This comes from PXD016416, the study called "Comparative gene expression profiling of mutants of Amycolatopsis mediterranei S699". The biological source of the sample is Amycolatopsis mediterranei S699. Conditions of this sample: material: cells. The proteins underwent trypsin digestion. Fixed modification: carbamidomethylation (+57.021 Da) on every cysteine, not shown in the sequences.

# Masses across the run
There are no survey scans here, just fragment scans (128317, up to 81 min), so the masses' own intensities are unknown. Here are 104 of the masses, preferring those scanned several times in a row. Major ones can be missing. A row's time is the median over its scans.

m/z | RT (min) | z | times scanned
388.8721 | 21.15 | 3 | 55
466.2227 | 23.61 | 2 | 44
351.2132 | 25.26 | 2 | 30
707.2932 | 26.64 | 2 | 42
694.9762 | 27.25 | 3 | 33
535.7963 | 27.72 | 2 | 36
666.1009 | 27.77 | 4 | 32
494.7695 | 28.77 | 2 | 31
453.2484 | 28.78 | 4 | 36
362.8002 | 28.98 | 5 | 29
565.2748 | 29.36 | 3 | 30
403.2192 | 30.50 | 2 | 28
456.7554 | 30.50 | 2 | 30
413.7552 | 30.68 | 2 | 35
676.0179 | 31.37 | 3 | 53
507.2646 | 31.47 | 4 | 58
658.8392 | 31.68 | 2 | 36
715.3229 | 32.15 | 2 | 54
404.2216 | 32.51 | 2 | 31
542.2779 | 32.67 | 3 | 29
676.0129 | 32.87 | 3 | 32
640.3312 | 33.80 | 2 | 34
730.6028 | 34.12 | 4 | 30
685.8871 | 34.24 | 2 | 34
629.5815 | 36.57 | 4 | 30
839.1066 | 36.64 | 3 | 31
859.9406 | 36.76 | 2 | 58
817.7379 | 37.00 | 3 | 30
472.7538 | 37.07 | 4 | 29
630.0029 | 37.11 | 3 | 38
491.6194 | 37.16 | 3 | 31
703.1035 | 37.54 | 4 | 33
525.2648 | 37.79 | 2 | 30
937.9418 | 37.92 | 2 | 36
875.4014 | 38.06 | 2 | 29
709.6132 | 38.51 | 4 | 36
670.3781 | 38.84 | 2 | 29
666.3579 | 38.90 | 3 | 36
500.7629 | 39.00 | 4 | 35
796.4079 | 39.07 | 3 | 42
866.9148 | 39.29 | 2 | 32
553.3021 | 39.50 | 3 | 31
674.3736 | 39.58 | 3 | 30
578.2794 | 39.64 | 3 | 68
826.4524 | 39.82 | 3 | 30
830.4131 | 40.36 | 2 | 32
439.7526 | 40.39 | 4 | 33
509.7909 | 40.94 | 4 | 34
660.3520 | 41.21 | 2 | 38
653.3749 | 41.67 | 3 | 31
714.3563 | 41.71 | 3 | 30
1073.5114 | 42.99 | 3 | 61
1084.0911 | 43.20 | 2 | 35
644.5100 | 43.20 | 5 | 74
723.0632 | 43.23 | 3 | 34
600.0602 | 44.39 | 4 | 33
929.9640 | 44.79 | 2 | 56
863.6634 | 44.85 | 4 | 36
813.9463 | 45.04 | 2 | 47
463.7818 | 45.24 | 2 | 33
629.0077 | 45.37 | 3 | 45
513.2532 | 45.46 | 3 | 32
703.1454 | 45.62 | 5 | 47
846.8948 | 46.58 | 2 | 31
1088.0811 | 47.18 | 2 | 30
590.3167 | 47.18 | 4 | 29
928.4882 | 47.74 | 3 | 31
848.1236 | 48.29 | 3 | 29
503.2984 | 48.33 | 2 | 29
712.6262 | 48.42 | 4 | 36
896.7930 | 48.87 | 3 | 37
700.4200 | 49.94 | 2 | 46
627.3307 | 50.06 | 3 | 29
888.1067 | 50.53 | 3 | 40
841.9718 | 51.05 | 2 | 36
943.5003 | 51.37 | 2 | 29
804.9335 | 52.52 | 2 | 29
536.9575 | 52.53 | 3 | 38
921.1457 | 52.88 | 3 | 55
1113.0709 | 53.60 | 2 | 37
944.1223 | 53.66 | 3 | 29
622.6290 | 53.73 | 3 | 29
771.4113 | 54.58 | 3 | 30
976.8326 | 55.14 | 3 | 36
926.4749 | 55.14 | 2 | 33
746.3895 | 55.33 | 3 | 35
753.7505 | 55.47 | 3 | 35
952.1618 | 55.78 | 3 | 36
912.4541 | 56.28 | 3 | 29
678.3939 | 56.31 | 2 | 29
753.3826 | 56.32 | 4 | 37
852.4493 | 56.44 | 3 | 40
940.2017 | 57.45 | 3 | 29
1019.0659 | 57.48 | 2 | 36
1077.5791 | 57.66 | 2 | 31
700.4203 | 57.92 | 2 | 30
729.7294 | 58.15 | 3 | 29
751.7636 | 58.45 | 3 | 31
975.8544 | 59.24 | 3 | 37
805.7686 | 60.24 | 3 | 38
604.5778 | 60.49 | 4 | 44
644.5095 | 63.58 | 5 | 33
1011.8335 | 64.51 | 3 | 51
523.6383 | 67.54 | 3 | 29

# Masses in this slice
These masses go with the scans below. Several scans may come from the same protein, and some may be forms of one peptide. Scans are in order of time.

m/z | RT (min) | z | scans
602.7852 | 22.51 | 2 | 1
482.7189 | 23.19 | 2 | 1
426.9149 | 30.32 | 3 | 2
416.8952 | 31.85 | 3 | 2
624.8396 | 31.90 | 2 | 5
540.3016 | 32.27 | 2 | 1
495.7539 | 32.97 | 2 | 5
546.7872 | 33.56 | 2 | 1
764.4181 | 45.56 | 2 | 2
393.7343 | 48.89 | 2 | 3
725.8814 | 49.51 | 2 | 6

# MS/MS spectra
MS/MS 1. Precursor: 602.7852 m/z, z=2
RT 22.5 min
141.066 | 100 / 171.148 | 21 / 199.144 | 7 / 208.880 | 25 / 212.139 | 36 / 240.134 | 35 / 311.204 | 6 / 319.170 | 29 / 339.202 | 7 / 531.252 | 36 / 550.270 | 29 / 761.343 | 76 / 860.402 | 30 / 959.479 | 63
Fragment matches: -
Peptide matches: not identified

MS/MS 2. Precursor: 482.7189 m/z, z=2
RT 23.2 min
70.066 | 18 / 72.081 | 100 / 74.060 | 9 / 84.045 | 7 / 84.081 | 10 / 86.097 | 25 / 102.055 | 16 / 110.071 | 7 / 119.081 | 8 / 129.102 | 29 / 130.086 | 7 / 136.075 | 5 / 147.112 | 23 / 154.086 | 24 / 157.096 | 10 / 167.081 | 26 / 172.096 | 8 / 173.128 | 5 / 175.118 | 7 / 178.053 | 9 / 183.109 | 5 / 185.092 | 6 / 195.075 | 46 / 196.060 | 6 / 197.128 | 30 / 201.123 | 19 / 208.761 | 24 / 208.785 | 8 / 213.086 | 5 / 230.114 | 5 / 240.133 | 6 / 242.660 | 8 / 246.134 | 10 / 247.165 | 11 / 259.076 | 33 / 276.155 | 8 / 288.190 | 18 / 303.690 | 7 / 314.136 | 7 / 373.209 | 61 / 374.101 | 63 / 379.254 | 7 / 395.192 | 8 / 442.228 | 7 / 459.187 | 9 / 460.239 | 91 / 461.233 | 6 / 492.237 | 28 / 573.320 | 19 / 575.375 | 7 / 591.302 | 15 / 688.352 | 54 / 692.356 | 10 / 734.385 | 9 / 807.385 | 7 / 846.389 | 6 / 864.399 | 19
Fragment matches: y1 +K = 147.112, y2 +E = 276.155, y3 +P = 373.209, y4 +S = 460.239, y5 +I = 573.320, y6 +D = 688.352, y1-H2O = 129.102, y1-NH3 = 130.086, y4-H2O = 442.228, b2-CH4SO = 213.086, b2-H2O = 259.076, b3-H2O = 374.101, a1 = 102.055, SP-H2O internal = 167.081, IS-CO internal = 173.128, SP internal = 185.092, IS internal = 201.123, SPE internal = 314.136, Imm-P = 70.066, Imm-E-H2O = 84.045, Imm-K-NH3 = 84.081, Imm-L/I = 86.097
Peptide matches:
  EM(+15.99)DISPEK | almost certain
From: RNA polymerase sigma factor SigA (sigA, A0A9R0NUY9)
Probable second peptide in the scan: VGDTVTSER (2+), giving b2 = 157.096, y1 = 175.118, y4 = 492.237, y6 = 692.356, y7 = 807.385, y8 = 864.399

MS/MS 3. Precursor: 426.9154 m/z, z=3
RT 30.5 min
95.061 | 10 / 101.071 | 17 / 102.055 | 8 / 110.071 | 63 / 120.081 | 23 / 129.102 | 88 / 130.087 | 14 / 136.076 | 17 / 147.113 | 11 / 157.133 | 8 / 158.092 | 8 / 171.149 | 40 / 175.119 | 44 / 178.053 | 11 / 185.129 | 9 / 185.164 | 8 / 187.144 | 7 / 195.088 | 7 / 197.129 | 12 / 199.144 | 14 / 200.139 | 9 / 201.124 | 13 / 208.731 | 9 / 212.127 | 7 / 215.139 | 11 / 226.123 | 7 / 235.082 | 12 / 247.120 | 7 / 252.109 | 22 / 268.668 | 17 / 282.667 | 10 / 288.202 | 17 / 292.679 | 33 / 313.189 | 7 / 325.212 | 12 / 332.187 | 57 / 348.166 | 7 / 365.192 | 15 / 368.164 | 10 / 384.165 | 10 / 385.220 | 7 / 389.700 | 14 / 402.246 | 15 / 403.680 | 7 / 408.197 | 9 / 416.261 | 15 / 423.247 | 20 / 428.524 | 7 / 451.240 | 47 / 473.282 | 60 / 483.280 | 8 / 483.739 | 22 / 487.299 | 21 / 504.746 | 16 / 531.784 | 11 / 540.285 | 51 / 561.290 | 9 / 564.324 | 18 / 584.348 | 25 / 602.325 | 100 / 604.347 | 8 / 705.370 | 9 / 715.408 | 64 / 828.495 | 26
Fragment matches: y1 +R = 175.119, y2 +L = 288.202, y3 +N = 402.246, y4 +A = 473.282, y5 +E = 602.325, y6 +L = 715.408, y7 +L = 828.495, y8(2+) +H = 483.280, y10(2+) +KN = 604.347, b2 +AK = 200.139, b4 +NH = 451.240, b4(2+) = 226.123, b5 +L = 564.324, b5(2+) = 282.667, y1-NH3 = 158.092, y3-NH3 = 385.220, y9-NH3(2+) = 531.784, a4 = 423.247, NH internal = 252.109, NHL internal = 365.192, Imm-E = 102.055, Imm-H = 110.071
Peptide matches:
  AKNHLLEANLR | almost certain
From: RNA polymerase sigma factor SigA (sigA, A0A9R0NUY9)

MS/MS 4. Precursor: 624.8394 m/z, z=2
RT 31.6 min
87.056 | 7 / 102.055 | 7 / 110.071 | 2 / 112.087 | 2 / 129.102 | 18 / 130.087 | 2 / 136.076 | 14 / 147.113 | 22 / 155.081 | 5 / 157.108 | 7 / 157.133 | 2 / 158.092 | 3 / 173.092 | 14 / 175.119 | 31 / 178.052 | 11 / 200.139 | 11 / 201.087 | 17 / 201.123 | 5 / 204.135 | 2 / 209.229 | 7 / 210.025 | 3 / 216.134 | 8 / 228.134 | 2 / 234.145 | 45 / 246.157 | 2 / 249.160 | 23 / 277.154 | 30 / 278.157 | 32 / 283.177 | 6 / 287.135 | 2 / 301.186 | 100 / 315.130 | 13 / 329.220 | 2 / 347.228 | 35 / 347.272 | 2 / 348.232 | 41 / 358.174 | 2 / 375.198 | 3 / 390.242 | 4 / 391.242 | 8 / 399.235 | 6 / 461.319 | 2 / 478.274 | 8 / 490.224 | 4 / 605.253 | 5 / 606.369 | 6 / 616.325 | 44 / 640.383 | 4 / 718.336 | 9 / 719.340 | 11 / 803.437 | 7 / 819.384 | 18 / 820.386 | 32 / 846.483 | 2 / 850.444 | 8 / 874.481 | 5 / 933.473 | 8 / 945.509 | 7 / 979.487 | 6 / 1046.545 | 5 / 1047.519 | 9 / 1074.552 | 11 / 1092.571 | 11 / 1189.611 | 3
Fragment matches: y1 +R = 175.119, y3 +AE = 375.198, y8 = 850.444, y9 +E = 979.487, y10 +I = 1092.571, b3 +RIE = 399.235, b6 +AGL = 640.383, b7 +Y = 803.437, b8 +A = 874.481, b9 +A = 945.509, b10 +E = 1074.552, y1-H2O = 157.108, y1-NH3 = 158.092, y2-NH3 = 287.135, y3-NH3 = 358.174, a8 = 846.483, prec-NH3(2+) = 616.325, Imm-E = 102.055, Imm-R-NH3 = 112.087, Imm-Y = 136.076
Peptide matches:
  RIEAGLYAAER | almost certain
From: RNA polymerase sigma factor SigA (sigA, A0A9R0NUY9)
Probable second peptide in the scan: AENITLDDEAR (2+), giving b2 = 201.087, y2 = 246.157, b3 = 315.130, y4 = 490.224, y5 = 605.253, y6 = 718.336, y7 = 819.384

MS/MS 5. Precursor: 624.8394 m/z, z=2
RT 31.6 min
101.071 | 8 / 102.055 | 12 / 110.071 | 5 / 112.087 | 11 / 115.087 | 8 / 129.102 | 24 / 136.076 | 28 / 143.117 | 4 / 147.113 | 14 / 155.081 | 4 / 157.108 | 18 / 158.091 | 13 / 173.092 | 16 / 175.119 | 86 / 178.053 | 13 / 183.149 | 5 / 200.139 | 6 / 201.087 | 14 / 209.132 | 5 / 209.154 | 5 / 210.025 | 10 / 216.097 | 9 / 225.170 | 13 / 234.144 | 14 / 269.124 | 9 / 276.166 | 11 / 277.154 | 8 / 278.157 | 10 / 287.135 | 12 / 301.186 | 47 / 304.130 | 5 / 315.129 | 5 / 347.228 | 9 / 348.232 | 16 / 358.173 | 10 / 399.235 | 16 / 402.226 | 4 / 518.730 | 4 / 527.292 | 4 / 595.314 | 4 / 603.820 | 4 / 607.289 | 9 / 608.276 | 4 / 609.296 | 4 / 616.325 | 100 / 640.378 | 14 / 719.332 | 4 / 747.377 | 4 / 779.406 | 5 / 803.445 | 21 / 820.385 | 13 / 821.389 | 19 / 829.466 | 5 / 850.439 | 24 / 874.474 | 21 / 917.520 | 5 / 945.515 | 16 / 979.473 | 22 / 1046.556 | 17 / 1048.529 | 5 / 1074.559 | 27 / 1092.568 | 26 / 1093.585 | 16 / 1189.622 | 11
The same precursor as scan 4 and at about the same time. The peaks in common include that scan's b7, b8, b9, b10, y1, y8, y9 and y10.
Fragment matches: y1 +R = 175.119, y5 = 609.296, y7 +GL = 779.406, y8 +A = 850.439, y9 +E = 979.473, y10 +I = 1092.568, b3 +RIE = 399.235, b5 +AG = 527.292, b6 +L = 640.378, b7 +Y = 803.445, b7(2+) = 402.226, b8 +A = 874.474, b9 +A = 945.515, b10 +E = 1074.559, y1-H2O = 157.108, y1-NH3 = 158.091, y2-NH3 = 287.135, y3-NH3 = 358.173, a9 = 917.520, a10 = 1046.556, prec-NH3(2+) = 616.325, EA-CO internal = 173.092, EA internal = 201.087, LY internal = 277.154, Imm-E = 102.055, Imm-R-NH3 = 112.087, Imm-Y = 136.076
Peptide matches:
  RIEAGLYAAER | almost certain
From: RNA polymerase sigma factor SigA (sigA, A0A9R0NUY9)

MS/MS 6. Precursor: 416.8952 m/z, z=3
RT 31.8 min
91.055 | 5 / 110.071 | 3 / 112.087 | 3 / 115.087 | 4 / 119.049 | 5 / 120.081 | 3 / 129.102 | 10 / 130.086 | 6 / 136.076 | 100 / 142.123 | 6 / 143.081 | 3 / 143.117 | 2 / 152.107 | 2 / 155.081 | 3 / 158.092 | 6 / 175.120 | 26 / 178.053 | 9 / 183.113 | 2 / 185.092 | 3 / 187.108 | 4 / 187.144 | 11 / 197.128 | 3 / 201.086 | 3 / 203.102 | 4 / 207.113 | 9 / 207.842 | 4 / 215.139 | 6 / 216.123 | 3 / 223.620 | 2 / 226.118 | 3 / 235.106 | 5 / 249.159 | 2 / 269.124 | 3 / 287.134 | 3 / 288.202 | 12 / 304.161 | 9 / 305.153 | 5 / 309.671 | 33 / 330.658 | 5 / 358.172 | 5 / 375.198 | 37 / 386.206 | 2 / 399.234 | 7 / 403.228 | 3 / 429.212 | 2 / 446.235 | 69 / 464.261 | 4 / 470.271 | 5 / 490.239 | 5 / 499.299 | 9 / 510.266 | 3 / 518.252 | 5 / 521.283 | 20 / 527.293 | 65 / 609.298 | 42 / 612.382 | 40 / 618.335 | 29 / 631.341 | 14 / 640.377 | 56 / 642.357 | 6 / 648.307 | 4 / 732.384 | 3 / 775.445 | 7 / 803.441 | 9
The same neutral mass as scan 4, at another charge and at about the same time. Recurring here: scan 4's b3, b6, b7, y1 and y3.
Fragment matches: y1 +R = 175.120, y2 +E = 304.161, y3 +A = 375.198, y4 +A = 446.235, y4(2+) = 223.620, y5 +Y = 609.298, y5(2+) = 305.153, b3 +RIE = 399.234, b4 +A = 470.271, b5 +G = 527.293, b6 +L = 640.377, b7 +Y = 803.441, y1-NH3 = 158.092, y2-NH3 = 287.134, y3-NH3 = 358.172, y4-NH3 = 429.212, b5-NH3 = 510.266, a5 = 499.299, a6 = 612.382, a7 = 775.445, AA-CO internal = 115.087, AA internal = 143.081, EA internal = 201.086, YA-CO internal = 207.113, YA internal = 235.106, Imm-R-NH3 = 112.087, Imm-Y = 136.076
Peptide matches:
  RIEAGLYAAER | almost certain
From: RNA polymerase sigma factor SigA (sigA, A0A9R0NUY9)

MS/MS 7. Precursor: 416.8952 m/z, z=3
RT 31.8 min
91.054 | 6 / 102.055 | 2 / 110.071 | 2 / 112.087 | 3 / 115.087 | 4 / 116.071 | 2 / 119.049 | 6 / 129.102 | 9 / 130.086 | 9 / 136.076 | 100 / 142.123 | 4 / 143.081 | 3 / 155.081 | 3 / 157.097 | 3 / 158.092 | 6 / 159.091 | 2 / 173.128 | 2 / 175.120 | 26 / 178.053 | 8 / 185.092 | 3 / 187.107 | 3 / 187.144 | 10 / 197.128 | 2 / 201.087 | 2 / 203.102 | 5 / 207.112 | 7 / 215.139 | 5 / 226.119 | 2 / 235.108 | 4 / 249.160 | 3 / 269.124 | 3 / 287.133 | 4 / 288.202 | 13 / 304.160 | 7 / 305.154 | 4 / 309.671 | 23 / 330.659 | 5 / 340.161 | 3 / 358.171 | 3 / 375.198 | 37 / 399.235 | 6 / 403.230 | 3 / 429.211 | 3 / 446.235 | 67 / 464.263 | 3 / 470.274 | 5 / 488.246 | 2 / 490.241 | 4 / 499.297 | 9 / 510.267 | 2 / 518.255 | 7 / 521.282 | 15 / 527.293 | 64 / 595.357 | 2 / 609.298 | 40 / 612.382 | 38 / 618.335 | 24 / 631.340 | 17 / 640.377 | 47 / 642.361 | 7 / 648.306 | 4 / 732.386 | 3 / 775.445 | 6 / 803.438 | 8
The same precursor as scan 6 and at about the same time. Recurring here: that scan's b6, b7, y1, y2, y3, y4, y5 and y5(2+).
Fragment matches: y1 +R = 175.120, y2 +E = 304.160, y3 +A = 375.198, y4 +A = 446.235, y5 +Y = 609.298, y5(2+) = 305.154, y9(2+) = 490.241, b3 +RIE = 399.235, b4 +A = 470.274, b5 +G = 527.293, b6 +L = 640.377, b7 +Y = 803.438, y1-NH3 = 158.092, y2-NH3 = 287.133, y3-NH3 = 358.171, y4-NH3 = 429.211, b5-NH3 = 510.267, b9-H2O(2+) = 464.263, a5 = 499.297, a6 = 612.382, a7 = 775.445, AA-CO internal = 115.087, AA internal = 143.081, EA internal = 201.087, YA-CO internal = 207.112, YA internal = 235.108, Imm-E = 102.055, Imm-R-NH3 = 112.087, Imm-Y = 136.076
Peptide matches:
  RIEAGLYAAER | almost certain
From: RNA polymerase sigma factor SigA (sigA, A0A9R0NUY9)

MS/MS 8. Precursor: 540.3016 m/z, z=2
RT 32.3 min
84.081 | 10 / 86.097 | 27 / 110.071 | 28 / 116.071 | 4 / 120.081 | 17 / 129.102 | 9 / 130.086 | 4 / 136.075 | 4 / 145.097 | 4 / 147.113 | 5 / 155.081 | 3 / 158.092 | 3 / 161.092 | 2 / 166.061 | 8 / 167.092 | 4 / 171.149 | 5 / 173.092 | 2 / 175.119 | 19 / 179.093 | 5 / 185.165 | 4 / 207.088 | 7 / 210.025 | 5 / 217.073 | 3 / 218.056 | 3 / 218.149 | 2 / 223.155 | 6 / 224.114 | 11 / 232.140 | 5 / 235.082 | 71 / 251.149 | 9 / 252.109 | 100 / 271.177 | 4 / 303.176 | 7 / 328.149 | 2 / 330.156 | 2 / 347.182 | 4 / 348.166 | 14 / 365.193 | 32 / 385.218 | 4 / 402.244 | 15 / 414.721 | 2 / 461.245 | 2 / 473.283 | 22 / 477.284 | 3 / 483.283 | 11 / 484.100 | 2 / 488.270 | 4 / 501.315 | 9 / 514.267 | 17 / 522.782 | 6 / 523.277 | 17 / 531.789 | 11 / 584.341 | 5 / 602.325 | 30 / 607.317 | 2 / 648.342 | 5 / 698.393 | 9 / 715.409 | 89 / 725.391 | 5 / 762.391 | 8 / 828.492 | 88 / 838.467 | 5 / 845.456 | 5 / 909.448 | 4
Compared with scan 3, this peptide measures about 199.14 Da lighter. Recurring here: that scan's y1, y3, y4, y5, y6, y7 and y8(2+). Shifted by that mass: scan 3's b4 to 252.109 (b2 here), b5 to 365.193 (b3 here).
Fragment matches: y1 +R = 175.119, y3 +NL = 402.244, y4 +A = 473.283, y5 +E = 602.325, y6 +L = 715.409, y7 +L = 828.492, y8(2+) +H = 483.283, b2 +NH = 252.109, b3 +L = 365.193, b5 +LE = 607.317, y1-NH3 = 158.092, y2-NH3 = 271.177, y3-NH3 = 385.218, b2-NH3 = 235.082, b3-H2O = 347.182, b3-NH3 = 348.166, b4-NH3 = 461.245, a2 = 224.114, prec-NH3(2+) = 531.789, HL-CO internal = 223.155, HL internal = 251.149, Imm-L/I = 86.097, Imm-H = 110.071
Peptide matches:
  NHLLEANLR | almost certain
From: RNA polymerase sigma factor SigA (sigA, A0A9R0NUY9)

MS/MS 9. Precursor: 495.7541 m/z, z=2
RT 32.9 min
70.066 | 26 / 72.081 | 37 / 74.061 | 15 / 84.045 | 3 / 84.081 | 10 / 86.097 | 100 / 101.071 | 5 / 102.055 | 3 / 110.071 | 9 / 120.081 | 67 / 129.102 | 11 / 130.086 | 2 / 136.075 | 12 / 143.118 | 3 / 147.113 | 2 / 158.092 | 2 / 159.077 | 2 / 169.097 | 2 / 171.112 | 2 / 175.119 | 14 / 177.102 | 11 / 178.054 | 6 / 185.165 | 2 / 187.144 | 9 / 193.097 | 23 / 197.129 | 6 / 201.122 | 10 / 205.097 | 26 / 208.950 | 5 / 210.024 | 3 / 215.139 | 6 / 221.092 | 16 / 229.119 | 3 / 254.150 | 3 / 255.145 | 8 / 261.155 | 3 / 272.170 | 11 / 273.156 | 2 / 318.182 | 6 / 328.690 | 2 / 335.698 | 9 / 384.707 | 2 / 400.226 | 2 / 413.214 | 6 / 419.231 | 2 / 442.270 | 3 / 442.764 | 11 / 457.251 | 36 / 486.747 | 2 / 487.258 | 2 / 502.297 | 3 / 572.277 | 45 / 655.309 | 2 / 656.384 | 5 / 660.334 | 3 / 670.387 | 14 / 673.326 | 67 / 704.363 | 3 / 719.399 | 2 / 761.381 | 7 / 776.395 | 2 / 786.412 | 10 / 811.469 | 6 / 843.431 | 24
Fragment matches: y1 +R = 175.119, y2 +P = 272.170, y3 +Q = 400.226, y4 +G = 457.251, y5 +D = 572.277, y6 +T = 673.326, y7 +L = 786.412, y8 +G = 843.431, b2 +FG = 205.097, b3 +L = 318.182, b4 +T = 419.231, y1-NH3 = 158.092, y2-NH3 = 255.145, y6-H2O = 655.309, y7-H2O(2+) = 384.707, y8-H2O(2+) = 413.214, a2 = 177.102, prec-H2O(2+) = 486.747, GL-CO internal = 143.118, GL internal = 171.112, LT-CO internal = 187.144, LT-H2O internal = 197.129, LT internal = 215.139, Imm-P = 70.066, Imm-T = 74.061, Imm-Q-NH3 = 84.045, Imm-L/I = 86.097, Imm-Q = 101.071, Imm-F = 120.081
Peptide matches:
  FGLTDGQPR | almost certain
From: RNA polymerase sigma factor SigA (sigA, A0A9R0NUY9)

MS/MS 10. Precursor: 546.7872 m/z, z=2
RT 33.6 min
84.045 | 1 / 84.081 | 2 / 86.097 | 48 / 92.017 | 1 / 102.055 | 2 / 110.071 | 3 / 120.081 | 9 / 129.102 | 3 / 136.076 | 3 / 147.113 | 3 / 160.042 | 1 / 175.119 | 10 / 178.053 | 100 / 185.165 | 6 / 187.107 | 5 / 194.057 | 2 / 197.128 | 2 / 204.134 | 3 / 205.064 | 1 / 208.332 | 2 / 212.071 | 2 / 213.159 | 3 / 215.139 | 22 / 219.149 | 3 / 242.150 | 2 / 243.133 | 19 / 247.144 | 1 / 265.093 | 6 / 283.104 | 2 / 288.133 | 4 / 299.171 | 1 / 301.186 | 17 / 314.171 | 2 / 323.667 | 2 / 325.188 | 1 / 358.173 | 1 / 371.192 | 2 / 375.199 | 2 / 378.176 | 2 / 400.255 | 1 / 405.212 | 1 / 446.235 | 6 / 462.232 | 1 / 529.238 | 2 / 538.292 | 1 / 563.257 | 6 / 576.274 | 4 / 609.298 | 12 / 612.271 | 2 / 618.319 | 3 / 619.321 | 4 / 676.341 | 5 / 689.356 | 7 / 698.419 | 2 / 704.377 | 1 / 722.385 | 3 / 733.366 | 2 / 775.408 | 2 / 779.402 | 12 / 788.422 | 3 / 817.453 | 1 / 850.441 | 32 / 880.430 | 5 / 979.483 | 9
Relative to scan 6, the neutral mass is about 156.10 Da lighter. The peaks in common include that scan's y1, y3, y4 and y5. Moved by the same mass: scan 6's b3 to 243.133 (b2 here), b4 to 314.171 (b3 here), b5 to 371.192 (b4 here).
Fragment matches: y1 +R = 175.119, y3 +AE = 375.199, y4 +A = 446.235, y5 +Y = 609.298, y6 +L = 722.385, y7 +G = 779.402, y8 +A = 850.441, y9 +E = 979.483, b2 +IE = 243.133, b3 +A = 314.171, b4 +G = 371.192, y3-NH3 = 358.173, y6-H2O = 704.377, a2 = 215.139, AGL internal = 242.150, Imm-E-H2O = 84.045, Imm-L/I = 86.097, Imm-E = 102.055, Imm-Y = 136.076
Peptide matches:
  IEAGLYAAER | almost certain
From: RNA polymerase sigma factor SigA (sigA, A0A9R0NUY9)
Probable second peptide in the scan: GTFVINGTER (2+), giving b4 = 405.212, y4 = 462.232, y5 = 576.274, b7 = 689.356, y7 = 788.422

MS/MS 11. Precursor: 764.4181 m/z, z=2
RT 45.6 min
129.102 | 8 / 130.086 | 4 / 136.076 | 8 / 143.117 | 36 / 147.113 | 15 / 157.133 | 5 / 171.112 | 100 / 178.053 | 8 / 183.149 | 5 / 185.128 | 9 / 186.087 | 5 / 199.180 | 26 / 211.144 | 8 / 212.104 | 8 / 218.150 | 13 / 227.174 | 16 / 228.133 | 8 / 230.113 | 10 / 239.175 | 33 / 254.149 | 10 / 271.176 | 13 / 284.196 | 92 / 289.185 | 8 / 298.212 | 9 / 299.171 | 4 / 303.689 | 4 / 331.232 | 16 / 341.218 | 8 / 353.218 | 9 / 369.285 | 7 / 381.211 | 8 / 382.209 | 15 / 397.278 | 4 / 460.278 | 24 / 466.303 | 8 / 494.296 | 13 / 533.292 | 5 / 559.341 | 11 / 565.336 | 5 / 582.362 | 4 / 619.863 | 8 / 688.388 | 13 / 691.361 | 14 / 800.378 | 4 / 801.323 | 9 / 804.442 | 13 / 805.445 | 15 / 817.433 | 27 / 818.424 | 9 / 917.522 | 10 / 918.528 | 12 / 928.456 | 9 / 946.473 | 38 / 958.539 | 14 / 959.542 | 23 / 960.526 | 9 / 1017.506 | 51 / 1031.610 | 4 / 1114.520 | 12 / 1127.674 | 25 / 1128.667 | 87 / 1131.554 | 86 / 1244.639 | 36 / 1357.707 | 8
Fragment matches: y1 +K = 147.113, y2 +A = 218.150, y3 +L = 331.232, y4 +E = 460.278, y5 +V = 559.341, y6 +E = 688.388, y7 +E = 817.433, y8 +E = 946.473, y9 +A = 1017.506, y10 +N = 1131.554, y11 +L = 1244.639, y12 +L = 1357.707, b2 +VA = 171.112, b3 +L = 284.196, b4 +L = 397.278, b6 +NA = 582.362, y1-H2O = 129.102, y1-NH3 = 130.086, y8-H2O = 928.456, y10-NH3 = 1114.520, b5-NH3 = 494.296, b6-NH3 = 565.336, a2 = 143.117, a4 = 369.285, AL-CO internal = 157.133, AL internal = 185.128, NA internal = 186.087, LL-CO internal = 199.180, LL internal = 227.174, LN internal = 228.133, ALL internal = 298.212, LNA internal = 299.171, LLN internal = 341.218
Peptide matches:
  VALLNAEEEVELAK | almost certain
From: RNA polymerase sigma factor SigA (sigA, A0A9R0NUY9)

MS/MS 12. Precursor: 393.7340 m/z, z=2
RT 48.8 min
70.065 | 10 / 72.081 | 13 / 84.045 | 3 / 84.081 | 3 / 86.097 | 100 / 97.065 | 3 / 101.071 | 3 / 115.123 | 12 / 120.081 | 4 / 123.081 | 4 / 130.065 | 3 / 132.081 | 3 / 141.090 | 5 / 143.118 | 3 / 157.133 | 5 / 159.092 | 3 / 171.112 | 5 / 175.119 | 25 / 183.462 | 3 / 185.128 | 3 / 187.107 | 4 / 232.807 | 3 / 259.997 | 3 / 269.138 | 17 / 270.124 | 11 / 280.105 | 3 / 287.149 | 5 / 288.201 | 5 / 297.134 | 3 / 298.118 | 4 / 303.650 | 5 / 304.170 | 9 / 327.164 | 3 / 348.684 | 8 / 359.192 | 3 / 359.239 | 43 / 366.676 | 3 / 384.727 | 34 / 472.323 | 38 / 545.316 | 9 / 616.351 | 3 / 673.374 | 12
Fragment matches: y1 +R = 175.119, y3 +LA = 359.239, y4 +W = 545.316, y5 +A = 616.351, y6 +G = 673.374, b2 +LG = 171.112, a2 = 143.118, prec-H2O(2+) = 384.727, LA-CO internal = 157.133, LA internal = 185.128, Imm-L/I = 86.097, Imm-W = 159.092
Peptide matches:
  LGAWLAR | highly likely
From: Aminotransferase (RAM_46565, A0A9R0P7G9)

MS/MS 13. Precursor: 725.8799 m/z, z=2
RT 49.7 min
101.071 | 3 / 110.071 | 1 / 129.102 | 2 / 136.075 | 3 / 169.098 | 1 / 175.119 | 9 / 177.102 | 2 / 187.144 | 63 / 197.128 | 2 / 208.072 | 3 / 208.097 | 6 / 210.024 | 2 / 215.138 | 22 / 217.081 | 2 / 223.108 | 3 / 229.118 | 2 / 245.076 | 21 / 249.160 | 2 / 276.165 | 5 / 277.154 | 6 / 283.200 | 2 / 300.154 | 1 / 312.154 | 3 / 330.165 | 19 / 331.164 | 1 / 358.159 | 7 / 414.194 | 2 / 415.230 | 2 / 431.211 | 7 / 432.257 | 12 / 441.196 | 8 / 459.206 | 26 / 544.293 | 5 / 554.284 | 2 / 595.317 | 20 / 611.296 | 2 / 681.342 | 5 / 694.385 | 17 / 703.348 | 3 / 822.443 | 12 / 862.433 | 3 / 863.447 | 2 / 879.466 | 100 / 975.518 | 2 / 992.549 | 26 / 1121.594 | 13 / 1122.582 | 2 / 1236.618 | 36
Fragment matches: y1 +R = 175.119, y2 +T = 276.165, y4 +GV = 432.257, y5 +Y = 595.317, y6 +V = 694.385, y7 +Q = 822.443, y8 +G = 879.466, y9 +I = 992.549, y10 +E = 1121.594, y11 +D = 1236.618, b2 +TL = 215.138, b3 +D = 330.165, b4 +E = 459.206, y4-NH3 = 415.230, y8-NH3 = 862.433, y9-NH3 = 975.518, b2-H2O = 197.128, b3-H2O = 312.154, b4-H2O = 441.196, b5-H2O = 554.284, b6-H2O = 611.296, a2 = 187.144, a4 = 431.211, DE-CO internal = 217.081, LD internal = 229.118, DE internal = 245.076, EIG internal = 300.154, LDE internal = 358.159, Imm-Q = 101.071, Imm-Y = 136.075
Peptide matches:
  TLDEIGQVYGVTR | almost certain
From: RNA polymerase sigma factor SigA (sigA, A0A9R0NUY9)

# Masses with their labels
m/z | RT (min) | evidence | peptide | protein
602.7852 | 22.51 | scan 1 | unlabelled | -
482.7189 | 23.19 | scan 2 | EM(+15.99)DISPEK | sigA
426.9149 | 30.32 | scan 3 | AKNHLLEANLR | sigA
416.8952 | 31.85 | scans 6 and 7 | RIEAGLYAAER | sigA
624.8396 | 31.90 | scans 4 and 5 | RIEAGLYAAER | sigA
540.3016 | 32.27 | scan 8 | NHLLEANLR | sigA
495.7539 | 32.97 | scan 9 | FGLTDGQPR | sigA
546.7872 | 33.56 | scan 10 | IEAGLYAAER | sigA
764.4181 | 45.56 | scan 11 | VALLNAEEEVELAK | sigA
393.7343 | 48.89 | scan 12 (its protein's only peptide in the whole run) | LGAWLAR | Aminotransferase (A0A9R0P7G9) (rests on one peptide)
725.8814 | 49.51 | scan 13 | TLDEIGQVYGVTR | sigA

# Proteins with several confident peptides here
- Scans 2, 3, 4, 5, 6, 7, 8, 9, 10, 11 and 13: 8 peptides of RNA polymerase sigma factor SigA (sigA, A0A9R0NUY9). These scans cover residues 177-201, 230-240, 341-348 and 418-439 of its 467 residues.